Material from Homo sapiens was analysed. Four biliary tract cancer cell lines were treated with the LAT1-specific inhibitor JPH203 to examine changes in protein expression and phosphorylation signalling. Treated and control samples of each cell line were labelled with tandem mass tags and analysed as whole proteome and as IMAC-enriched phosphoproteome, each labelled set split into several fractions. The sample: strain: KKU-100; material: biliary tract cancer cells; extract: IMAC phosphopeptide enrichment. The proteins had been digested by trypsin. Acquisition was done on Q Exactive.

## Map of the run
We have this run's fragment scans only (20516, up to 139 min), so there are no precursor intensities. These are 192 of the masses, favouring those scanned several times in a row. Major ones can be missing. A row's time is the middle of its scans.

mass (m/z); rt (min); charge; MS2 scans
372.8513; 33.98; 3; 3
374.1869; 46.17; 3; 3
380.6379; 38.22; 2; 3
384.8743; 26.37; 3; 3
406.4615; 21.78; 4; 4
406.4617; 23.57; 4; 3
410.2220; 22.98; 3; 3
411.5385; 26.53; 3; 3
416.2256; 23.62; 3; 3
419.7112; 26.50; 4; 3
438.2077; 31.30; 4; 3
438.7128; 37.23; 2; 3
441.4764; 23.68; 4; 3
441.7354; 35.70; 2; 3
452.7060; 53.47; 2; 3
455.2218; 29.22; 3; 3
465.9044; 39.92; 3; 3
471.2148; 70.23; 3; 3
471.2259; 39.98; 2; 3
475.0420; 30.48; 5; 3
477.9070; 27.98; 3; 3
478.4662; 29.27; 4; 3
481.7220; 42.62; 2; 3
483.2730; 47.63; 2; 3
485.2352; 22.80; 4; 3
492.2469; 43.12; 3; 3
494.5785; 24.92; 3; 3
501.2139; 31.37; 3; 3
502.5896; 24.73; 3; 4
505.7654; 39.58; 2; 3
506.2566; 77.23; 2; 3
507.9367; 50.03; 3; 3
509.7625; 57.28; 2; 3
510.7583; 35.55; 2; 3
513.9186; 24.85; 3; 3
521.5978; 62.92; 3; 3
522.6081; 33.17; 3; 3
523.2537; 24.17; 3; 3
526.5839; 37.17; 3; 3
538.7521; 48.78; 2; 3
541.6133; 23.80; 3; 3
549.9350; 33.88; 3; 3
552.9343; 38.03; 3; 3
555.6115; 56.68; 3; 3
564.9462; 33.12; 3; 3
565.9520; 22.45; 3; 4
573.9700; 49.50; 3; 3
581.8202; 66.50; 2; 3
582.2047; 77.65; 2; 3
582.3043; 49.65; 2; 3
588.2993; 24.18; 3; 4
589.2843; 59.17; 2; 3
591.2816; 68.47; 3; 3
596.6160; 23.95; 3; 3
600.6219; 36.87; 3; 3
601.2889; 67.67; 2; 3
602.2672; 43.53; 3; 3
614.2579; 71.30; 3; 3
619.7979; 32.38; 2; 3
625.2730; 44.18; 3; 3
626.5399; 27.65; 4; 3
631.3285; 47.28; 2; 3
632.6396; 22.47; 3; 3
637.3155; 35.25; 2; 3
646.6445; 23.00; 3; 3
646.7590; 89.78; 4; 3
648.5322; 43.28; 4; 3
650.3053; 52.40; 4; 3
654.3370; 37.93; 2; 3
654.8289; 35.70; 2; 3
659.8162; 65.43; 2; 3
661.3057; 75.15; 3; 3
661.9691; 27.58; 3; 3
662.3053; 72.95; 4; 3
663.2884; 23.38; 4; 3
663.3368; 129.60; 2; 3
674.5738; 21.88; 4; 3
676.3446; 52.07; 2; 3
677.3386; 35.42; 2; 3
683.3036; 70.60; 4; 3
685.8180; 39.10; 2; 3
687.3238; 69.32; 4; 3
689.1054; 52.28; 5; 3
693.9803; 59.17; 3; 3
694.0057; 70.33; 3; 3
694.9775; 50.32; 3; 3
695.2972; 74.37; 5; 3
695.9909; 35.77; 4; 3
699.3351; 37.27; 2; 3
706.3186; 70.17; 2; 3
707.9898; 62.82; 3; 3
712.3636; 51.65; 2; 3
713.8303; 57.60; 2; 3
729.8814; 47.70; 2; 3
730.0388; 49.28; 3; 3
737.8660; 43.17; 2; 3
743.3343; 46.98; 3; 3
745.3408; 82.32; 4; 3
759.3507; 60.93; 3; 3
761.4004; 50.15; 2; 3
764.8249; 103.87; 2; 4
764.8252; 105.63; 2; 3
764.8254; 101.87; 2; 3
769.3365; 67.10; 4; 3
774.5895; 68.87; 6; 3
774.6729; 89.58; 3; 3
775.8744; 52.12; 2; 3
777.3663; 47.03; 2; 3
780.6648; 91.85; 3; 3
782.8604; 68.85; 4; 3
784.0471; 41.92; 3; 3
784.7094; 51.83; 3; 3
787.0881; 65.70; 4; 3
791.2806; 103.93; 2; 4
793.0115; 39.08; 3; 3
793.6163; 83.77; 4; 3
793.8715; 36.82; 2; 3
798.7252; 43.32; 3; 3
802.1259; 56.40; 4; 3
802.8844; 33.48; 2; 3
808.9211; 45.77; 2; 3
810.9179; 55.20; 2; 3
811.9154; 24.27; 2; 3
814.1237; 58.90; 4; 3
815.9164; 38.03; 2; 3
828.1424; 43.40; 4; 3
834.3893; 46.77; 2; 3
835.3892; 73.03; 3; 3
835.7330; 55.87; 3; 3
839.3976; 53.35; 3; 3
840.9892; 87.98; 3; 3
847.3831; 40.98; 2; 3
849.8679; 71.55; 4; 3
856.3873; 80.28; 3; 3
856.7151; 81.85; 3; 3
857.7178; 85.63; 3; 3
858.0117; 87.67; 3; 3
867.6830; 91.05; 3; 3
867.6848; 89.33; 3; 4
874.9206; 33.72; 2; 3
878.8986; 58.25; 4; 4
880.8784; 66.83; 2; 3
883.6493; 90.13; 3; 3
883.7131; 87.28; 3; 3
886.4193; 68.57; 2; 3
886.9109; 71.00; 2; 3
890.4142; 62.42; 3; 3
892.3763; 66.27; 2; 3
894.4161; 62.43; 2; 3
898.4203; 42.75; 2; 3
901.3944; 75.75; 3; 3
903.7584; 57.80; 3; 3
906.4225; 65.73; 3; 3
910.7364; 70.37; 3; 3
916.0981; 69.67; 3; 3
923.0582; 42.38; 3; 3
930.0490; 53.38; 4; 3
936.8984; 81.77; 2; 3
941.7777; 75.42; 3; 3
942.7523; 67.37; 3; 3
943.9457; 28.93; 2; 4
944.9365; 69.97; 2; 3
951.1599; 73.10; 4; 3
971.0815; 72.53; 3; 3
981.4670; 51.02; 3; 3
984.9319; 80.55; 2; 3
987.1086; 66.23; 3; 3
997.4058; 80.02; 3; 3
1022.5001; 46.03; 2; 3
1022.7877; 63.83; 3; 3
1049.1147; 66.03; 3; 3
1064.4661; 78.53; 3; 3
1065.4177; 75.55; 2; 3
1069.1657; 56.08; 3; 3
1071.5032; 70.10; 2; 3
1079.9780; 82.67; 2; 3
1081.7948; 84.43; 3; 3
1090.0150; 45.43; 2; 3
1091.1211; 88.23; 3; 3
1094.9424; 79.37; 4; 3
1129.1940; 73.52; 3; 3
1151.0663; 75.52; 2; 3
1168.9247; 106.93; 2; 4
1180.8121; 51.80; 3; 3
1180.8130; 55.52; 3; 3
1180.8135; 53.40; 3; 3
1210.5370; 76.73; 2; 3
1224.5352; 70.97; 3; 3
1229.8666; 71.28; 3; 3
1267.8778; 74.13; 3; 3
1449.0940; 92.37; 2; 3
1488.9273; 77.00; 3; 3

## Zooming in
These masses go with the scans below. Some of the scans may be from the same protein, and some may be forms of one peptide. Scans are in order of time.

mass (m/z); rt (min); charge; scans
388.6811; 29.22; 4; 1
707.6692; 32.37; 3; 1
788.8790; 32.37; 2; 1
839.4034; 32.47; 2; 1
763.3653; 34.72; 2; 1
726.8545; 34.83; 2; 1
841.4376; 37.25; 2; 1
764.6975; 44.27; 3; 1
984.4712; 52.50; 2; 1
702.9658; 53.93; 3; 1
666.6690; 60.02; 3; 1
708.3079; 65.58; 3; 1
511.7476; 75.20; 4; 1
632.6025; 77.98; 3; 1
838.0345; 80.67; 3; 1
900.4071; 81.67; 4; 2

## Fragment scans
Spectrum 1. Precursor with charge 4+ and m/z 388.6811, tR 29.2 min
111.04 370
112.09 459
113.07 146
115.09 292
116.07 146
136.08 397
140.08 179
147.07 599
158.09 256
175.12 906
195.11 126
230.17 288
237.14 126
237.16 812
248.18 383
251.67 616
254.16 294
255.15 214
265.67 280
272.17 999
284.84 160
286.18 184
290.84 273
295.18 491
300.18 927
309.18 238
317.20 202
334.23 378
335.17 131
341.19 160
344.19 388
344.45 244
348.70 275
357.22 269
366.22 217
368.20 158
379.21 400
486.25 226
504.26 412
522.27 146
Candidate: (+229.16)-SRGS(+79.97)PRYS(+79.97)PR 0.99
Matched peaks: 112.09 -> imm. R-NH3, 136.08 -> imm. Y, 158.09 -> y1-NH3+, 175.12 -> y1+, 230.17 -> tag ion, 237.16 -> b2++, 254.16 -> y2-H2O+, 255.15 -> y2-NH3+, 265.67 -> b3++, 272.17 -> y2+, 300.18 -> b4-H3PO4++, 317.20 -> b1+, 341.19 -> y3-H3PO4+, 379.21 -> y6-H3PO4++, 504.26 -> y4-H3PO4+

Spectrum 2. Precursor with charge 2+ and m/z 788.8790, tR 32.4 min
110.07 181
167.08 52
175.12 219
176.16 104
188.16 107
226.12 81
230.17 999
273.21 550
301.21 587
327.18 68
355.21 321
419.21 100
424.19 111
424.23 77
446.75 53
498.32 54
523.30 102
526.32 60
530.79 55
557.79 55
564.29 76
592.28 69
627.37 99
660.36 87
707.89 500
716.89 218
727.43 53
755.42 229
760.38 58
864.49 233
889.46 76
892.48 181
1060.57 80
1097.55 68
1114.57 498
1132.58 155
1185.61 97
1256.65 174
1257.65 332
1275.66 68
Candidate: (+229.16)-APQTQHVS(+79.97)PM(+15.99)R 0.99
Matched peaks: 110.07 -> imm. H, 175.12 -> y1+, 230.17 -> tag ion, 273.21 -> a1+, 301.21 -> b1+, 355.21 -> y3-CH4SO+, 419.21 -> y3+, 446.75 -> b6++, 498.32 -> a3+, 526.32 -> b3+, 530.79 -> b8-H3PO4++, 592.28 -> int(PQTQH), 627.37 -> b4+, 727.43 -> a5+, 755.42 -> b5+, 864.49 -> a6+, 892.48 -> b6+, 1060.57 -> b8-H3PO4+

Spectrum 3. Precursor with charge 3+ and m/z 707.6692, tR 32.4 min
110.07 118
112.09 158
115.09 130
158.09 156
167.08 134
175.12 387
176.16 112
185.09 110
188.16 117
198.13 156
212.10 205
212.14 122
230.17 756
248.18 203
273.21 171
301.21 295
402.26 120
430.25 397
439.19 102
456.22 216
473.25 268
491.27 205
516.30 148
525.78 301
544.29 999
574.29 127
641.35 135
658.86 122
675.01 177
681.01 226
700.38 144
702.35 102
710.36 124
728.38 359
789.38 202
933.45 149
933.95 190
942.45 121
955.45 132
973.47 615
Candidate: (+229.16)-AENPSPRS(+79.97)PSSQTPNSR 0.99
Matched peaks: 112.09 -> imm. R-NH3, 158.09 -> y1-NH3+, 167.08 -> int(PS-H2O), 175.12 -> y1+, 185.09 -> int(PS), 212.10 -> int(NP), 230.17 -> tag ion, 273.21 -> a1+, 301.21 -> b1+, 402.26 -> a2+, 430.25 -> b2+, 456.22 -> y4-NH3+, 473.25 -> y4+, 491.27 -> b7++, 516.30 -> a3+, 525.78 -> b8-H3PO4++, 544.29 -> b3+, 574.29 -> y5+, 641.35 -> b4+, 675.01 -> prec-H3PO4+++, 700.38 -> a5+, 702.35 -> y6+, 710.36 -> b5-H2O+, 728.38 -> b5+, 789.38 -> y7+, 955.45 -> y9-H2O+, 973.47 -> y9+

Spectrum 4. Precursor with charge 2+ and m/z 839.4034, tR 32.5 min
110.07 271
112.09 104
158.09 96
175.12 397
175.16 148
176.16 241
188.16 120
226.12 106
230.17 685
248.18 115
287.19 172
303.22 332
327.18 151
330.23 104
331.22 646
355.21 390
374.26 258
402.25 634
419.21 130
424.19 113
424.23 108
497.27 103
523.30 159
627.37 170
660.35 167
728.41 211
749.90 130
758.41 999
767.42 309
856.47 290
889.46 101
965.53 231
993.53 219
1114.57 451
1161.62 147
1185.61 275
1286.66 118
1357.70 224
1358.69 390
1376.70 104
Compared with scan 2, this peptide measures about 101.05 Da heavier. Recurring here: scan 2's y1+ and y3+. Moved by the same mass: scan 2's b1+ to 402.25 (b2+ here), b3+ to 627.37 (b4+ here), b4+ to 728.41 (b5+ here), b5+ to 856.47 (b6+ here), b6+ to 993.53 (b7+ here).
Candidate: (+229.16)-TAPQTQHVS(+79.97)PM(+15.99)R 0.99
Matched peaks: 110.07 -> imm. H, 112.09 -> imm. R-NH3, 158.09 -> y1-NH3+, 175.12 -> y1+, 230.17 -> tag ion, 303.22 -> a1+, 331.22 -> b1+, 355.21 -> y3-CH4SO+, 374.26 -> a2+, 402.25 -> b2+, 419.21 -> y3+, 497.27 -> b7++, 627.37 -> b4+, 728.41 -> b5+, 856.47 -> b6+, 965.53 -> a7+, 993.53 -> b7+, 1161.62 -> b9-H3PO4+

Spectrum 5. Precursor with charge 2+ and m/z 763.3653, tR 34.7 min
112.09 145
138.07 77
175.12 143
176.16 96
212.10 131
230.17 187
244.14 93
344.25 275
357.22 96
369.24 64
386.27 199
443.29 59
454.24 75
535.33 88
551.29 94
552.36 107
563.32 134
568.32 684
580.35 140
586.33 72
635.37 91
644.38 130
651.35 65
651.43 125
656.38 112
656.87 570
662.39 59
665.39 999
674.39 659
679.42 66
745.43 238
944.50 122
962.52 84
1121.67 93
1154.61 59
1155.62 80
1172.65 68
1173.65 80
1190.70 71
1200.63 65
Candidate: (+229.16)-RGHVT(+79.97)PNLS(+79.97)R 0.99
Matched peaks: 112.09 -> imm. R-NH3, 175.12 -> y1+, 230.17 -> tag ion, 244.14 -> y2-H3PO4+, 357.22 -> y3-H3PO4+, 386.27 -> b1+, 443.29 -> b2+, 552.36 -> a3+, 563.32 -> b3-NH3+, 568.32 -> y5-H3PO4+, 580.35 -> b3+, 651.43 -> a4+, 662.39 -> b4-NH3+, 679.42 -> b4+

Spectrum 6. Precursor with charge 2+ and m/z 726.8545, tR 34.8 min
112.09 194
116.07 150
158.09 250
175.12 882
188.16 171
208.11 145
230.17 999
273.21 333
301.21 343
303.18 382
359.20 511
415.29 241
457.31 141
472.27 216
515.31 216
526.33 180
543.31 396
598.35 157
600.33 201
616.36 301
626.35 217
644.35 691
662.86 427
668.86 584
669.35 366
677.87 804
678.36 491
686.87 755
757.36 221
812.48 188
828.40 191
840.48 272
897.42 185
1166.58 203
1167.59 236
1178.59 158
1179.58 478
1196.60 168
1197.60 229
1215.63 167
Candidate: (+229.16)-AGGGATPVSS(+79.97)PSR 0.90 / (+229.16)-AGGGATPVS(+79.97)SPSR 0.05
Same sequence; the site is what is uncertain.
Matched peaks for the first candidate: 112.09 -> imm. R-NH3, 158.09 -> y1-NH3+, 175.12 -> y1+, 230.17 -> tag ion, 273.21 -> a1+, 301.21 -> b1+, 359.20 -> y3+, 472.27 -> b4+, 515.31 -> a5+, 543.31 -> b5+, 616.36 -> a6+, 626.35 -> b6-H2O+, 644.35 -> b6+, 677.87 -> prec-H3PO4++, 812.48 -> a8+, 840.48 -> b8+

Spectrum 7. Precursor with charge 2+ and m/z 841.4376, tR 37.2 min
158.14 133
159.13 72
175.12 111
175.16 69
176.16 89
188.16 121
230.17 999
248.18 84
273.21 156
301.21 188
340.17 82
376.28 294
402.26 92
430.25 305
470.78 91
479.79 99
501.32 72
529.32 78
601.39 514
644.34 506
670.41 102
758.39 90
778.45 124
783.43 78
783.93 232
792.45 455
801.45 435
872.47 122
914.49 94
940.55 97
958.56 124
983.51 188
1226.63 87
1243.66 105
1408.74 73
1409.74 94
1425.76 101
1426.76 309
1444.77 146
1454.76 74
Candidate: (+229.16)-AEVDNRS(+79.97)PQK(+229.16) 0.99
Matched peaks: 230.17 -> tag ion, 273.21 -> a1+, 301.21 -> b1+, 376.28 -> y1+, 402.26 -> a2+, 430.25 -> b2+, 470.78 -> y6-H3PO4++, 501.32 -> a3+, 529.32 -> b3+, 601.39 -> y3+, 644.34 -> b4+, 670.41 -> y4-H3PO4+, 758.39 -> b5+, 792.45 -> prec-H3PO4++, 914.49 -> b6+, 940.55 -> y6-H3PO4+, 983.51 -> b7-H3PO4+

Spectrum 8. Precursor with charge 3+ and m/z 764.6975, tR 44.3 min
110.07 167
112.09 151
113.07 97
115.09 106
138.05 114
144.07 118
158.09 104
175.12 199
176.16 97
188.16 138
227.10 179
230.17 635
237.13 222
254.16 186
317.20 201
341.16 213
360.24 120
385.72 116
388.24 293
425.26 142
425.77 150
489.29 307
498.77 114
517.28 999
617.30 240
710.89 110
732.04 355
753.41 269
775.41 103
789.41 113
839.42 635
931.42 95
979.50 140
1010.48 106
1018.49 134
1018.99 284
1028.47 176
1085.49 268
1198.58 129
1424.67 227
Candidate: (+229.16)-SAEPRPELGPGQETGTNS(+79.97)R 0.60 / (+229.16)-SAEPRPELGPGQETGT(+79.97)NSR 0.25 / (+229.16)-SAEPRPELGPGQET(+79.97)GTNSR 0.15
Same sequence; the site is what is uncertain.
Matched peaks for the first candidate: 112.09 -> imm. R-NH3, 158.09 -> y1-NH3+, 175.12 -> y1+, 227.10 -> int(EP), 230.17 -> tag ion, 254.16 -> int(PR), 317.20 -> b1+, 360.24 -> a2+, 385.72 -> b5++, 388.24 -> b2+, 489.29 -> a3+, 498.77 -> b7++, 517.28 -> b3+, 617.30 -> y6-H3PO4+, 732.04 -> prec-H3PO4+++, 753.41 -> b5-NH3+, 789.41 -> b13++, 839.42 -> y16-H3PO4++, 931.42 -> y9-H3PO4+, 979.50 -> b7-NH3+, 1028.47 -> y10-H3PO4+, 1085.49 -> y11-H3PO4+, 1198.58 -> y12-H3PO4+, 1424.67 -> y14-H3PO4+

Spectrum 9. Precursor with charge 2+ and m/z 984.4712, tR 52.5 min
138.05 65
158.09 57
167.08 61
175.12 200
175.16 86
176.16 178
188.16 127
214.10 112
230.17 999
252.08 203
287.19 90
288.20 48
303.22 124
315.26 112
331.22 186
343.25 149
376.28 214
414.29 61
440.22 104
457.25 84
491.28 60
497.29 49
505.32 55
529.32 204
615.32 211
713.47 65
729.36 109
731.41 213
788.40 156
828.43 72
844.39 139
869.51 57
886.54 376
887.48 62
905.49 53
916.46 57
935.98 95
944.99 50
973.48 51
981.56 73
Candidate: (+229.16)-LADSGDGAGPS(+79.97)PEEK(+229.16) 0.99
Matched peaks: 230.17 -> tag ion, 315.26 -> a1+, 343.25 -> b1+, 376.28 -> y1+, 414.29 -> b2+, 505.32 -> y2+, 529.32 -> b3+, 731.41 -> y4+, 788.40 -> b6+, 916.46 -> b8+, 973.48 -> b9+

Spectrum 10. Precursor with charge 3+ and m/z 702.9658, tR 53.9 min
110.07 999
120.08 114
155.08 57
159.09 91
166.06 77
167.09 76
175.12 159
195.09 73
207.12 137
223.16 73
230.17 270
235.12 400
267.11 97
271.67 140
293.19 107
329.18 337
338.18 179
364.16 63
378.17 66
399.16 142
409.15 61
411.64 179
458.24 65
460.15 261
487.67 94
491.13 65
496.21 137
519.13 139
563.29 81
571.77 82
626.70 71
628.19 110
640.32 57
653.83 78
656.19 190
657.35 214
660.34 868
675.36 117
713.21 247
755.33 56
Candidate: (+229.16)-RSS(+79.97)DPWSNSHFPHEN as its M+1 isotope 0.15 / (+229.16)-RS(+79.97)SDPWSNSHFPHEN as its M+1 isotope 0.10
Same sequence; the site is what is uncertain.
Matched peaks for the first candidate: 110.07 -> imm. H, 120.08 -> imm. F, 159.09 -> imm. W, 230.17 -> tag ion, 271.67 -> b3-H3PO4++, 329.18 -> b4-H3PO4++, 364.16 -> int(PHE), 378.17 -> b4++, 399.16 -> y3+, 496.21 -> y4+, 657.35 -> b4-H3PO4+, 755.33 -> b4+

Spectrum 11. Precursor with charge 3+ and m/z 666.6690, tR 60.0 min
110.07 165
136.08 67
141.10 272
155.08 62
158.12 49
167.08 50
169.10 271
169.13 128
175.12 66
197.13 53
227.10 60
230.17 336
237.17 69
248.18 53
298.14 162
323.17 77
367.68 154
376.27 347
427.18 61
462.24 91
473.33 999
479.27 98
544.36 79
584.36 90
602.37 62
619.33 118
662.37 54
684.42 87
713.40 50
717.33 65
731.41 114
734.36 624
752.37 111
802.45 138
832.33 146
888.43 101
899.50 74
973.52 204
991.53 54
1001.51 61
Candidate: unknown

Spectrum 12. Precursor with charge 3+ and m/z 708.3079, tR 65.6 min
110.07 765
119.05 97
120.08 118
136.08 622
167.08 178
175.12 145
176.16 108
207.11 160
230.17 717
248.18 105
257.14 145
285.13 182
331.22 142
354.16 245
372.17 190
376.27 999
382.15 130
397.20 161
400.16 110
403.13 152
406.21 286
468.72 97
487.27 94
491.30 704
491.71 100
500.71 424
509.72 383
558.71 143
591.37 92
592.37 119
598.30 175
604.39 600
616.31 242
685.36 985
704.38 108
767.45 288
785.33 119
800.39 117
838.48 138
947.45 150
Candidate: (+229.16)-TSS(+79.97)EAS(+79.97)M(+15.99)DAAYLDK(+229.16) 0.65 / (+229.16)-TS(+79.97)SEAS(+79.97)M(+15.99)DAAYLDK(+229.16) 0.30
Same sequence; the site is what is uncertain.
Matched peaks for the first candidate: 136.08 -> imm. Y, 230.17 -> tag ion, 331.22 -> b1+, 376.27 -> y1+, 487.27 -> b3-H3PO4+, 491.30 -> y2+, 604.39 -> y3+, 616.31 -> b4-H3PO4+, 767.45 -> y4+, 785.33 -> b5+, 838.48 -> y5+

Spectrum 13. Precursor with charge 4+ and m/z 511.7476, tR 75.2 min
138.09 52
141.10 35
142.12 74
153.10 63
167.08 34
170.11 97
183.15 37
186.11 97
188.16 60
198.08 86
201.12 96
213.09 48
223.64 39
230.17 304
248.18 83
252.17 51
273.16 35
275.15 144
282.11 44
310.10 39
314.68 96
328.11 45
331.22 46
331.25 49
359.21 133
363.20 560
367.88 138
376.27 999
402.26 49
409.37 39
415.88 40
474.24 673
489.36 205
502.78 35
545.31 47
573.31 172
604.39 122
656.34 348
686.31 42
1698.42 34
Candidate: (+229.16)-EDVT(+79.97)PPLS(+79.97)PDDLK(+229.16) 0.99
Matched peaks: 213.09 -> int(PD), 230.17 -> tag ion, 328.11 -> int(PDD), 331.22 -> a1+, 359.21 -> b1+, 376.27 -> y1+, 474.24 -> b2+, 489.36 -> y2+, 545.31 -> a3+, 573.31 -> b3+, 604.39 -> y3+, 656.34 -> b4-H3PO4+

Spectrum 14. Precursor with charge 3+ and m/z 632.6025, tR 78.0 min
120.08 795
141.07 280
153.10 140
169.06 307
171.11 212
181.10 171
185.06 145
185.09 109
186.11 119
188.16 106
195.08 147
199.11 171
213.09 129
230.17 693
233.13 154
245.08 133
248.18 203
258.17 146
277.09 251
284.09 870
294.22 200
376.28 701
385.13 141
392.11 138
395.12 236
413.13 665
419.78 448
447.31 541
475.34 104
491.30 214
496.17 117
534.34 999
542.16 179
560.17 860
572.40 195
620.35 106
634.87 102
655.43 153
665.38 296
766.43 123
Candidate: no confident match

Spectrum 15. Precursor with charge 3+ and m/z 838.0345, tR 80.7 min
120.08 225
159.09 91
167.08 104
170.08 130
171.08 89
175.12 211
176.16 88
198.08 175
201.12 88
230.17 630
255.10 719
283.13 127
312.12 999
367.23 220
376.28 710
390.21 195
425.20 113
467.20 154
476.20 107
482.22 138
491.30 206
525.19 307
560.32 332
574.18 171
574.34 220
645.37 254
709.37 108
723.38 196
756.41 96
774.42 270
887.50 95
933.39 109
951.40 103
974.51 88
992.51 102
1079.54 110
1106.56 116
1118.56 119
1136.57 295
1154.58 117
Candidate: (+229.16)-HSS(+79.97)EDS(+79.97)DITSLIEAM(+15.99)DK(+229.16) 0.30 / (+229.16)-HS(+79.97)S(+79.97)EDSDITSLIEAM(+15.99)DK(+229.16) 0.30 / (+229.16)-HS(+79.97)SEDS(+79.97)DITSLIEAM(+15.99)DK(+229.16) 0.30
Same sequence; the site is what is uncertain.
Matched peaks for the first candidate: 230.17 -> tag ion, 367.23 -> b1+, 376.28 -> y1+, 491.30 -> y2+, 525.19 -> b7-H3PO4++, 574.18 -> b7++, 574.34 -> y3-CH4SO+, 645.37 -> y4-CH4SO+, 709.37 -> y4+, 774.42 -> y5-CH4SO+, 887.50 -> y6-CH4SO+

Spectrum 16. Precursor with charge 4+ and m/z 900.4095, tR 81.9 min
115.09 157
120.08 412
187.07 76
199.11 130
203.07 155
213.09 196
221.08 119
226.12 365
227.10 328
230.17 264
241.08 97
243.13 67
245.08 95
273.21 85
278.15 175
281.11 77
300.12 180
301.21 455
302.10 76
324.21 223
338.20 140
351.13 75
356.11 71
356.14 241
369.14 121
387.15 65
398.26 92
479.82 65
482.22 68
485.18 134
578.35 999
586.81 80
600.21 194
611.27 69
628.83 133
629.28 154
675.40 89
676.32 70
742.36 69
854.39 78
Candidate: (+229.16)-APPT(+79.97)PPPSTDTAPQPDSSLEILPEEEDEGADS 0.60
Matched peaks: 203.07 -> y2-H2O+, 221.08 -> y2+, 230.17 -> tag ion, 273.21 -> a1+, 300.12 -> int(PDS), 301.21 -> b1+, 302.10 -> int(DEG), 356.14 -> int(PEE), 387.15 -> int(PDSS), 398.26 -> b2+, 485.18 -> int(PEEE), 578.35 -> b4-H3PO4+, 600.21 -> int(PEEED), 629.28 -> int(PDSSLE), 675.40 -> b5-H3PO4+, 676.32 -> b4+

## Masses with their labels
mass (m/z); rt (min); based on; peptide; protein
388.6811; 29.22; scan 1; (+229.16)-SRGS(+79.97)PRYS(+79.97)PR; SRSF1
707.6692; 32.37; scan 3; (+229.16)-AENPSPRS(+79.97)PSSQTPNSR; DTL
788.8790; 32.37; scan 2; (+229.16)-APQTQHVS(+79.97)PM(+15.99)R; EEF1D
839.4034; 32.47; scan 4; (+229.16)-TAPQTQHVS(+79.97)PM(+15.99)R; EEF1D
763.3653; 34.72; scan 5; (+229.16)-RGHVT(+79.97)PNLS(+79.97)R; GRAMD1A
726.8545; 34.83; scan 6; (+229.16)-AGGGATPVSS(+79.97)PSR (site uncertain); MTCL1
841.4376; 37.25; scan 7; (+229.16)-AEVDNRS(+79.97)PQK(+229.16); OBI1
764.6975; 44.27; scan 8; (+229.16)-SAEPRPELGPGQETGTNS(+79.97)R (site uncertain); MTCL1
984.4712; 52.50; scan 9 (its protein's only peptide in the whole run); (+229.16)-LADSGDGAGPS(+79.97)PEEK(+229.16); GPKOW (rests on one peptide)
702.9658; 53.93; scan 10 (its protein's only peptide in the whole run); (+229.16)-RSS(+79.97)DPWSNSHFPHEN as its M+1 isotope (only a guess); TMEM131, if the peptide is right (rests on one peptide)
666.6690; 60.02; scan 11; unknown; -
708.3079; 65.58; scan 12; (+229.16)-TSS(+79.97)EAS(+79.97)M(+15.99)DAAYLDK(+229.16) (site uncertain); OBI1
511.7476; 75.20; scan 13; (+229.16)-EDVT(+79.97)PPLS(+79.97)PDDLK(+229.16); MTCL1
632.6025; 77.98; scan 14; unknown; -
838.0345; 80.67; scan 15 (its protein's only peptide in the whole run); (+229.16)-HSS(+79.97)EDS(+79.97)DITSLIEAM(+15.99)DK(+229.16) (site uncertain); TMEM131 (rests on one peptide)
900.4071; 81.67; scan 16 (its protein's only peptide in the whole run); (+229.16)-APPT(+79.97)PPPSTDTAPQPDSSLEILPEEEDEGADS (uncertain); TBC1D17, if the peptide is right (rests on one peptide)

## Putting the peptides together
- Scans 2 and 4: 2 peptides of Elongation factor 1-delta (EEF1D, P29692). These scans cover residues 125-136 of its 281 residues.
- Scans 6, 8 and 13: 3 peptides of Microtubule cross-linking factor 1 (MTCL1, Q9Y4B5). These scans cover residues 1414-1426, 1670-1682 and 1791-1809 of its 1905 residues.
- Scans 7 and 12: 2 peptides of ORC ubiquitin ligase 1 (OBI1, Q5W0B1). These scans cover residues 204-213 and 524-537 of its 726 residues.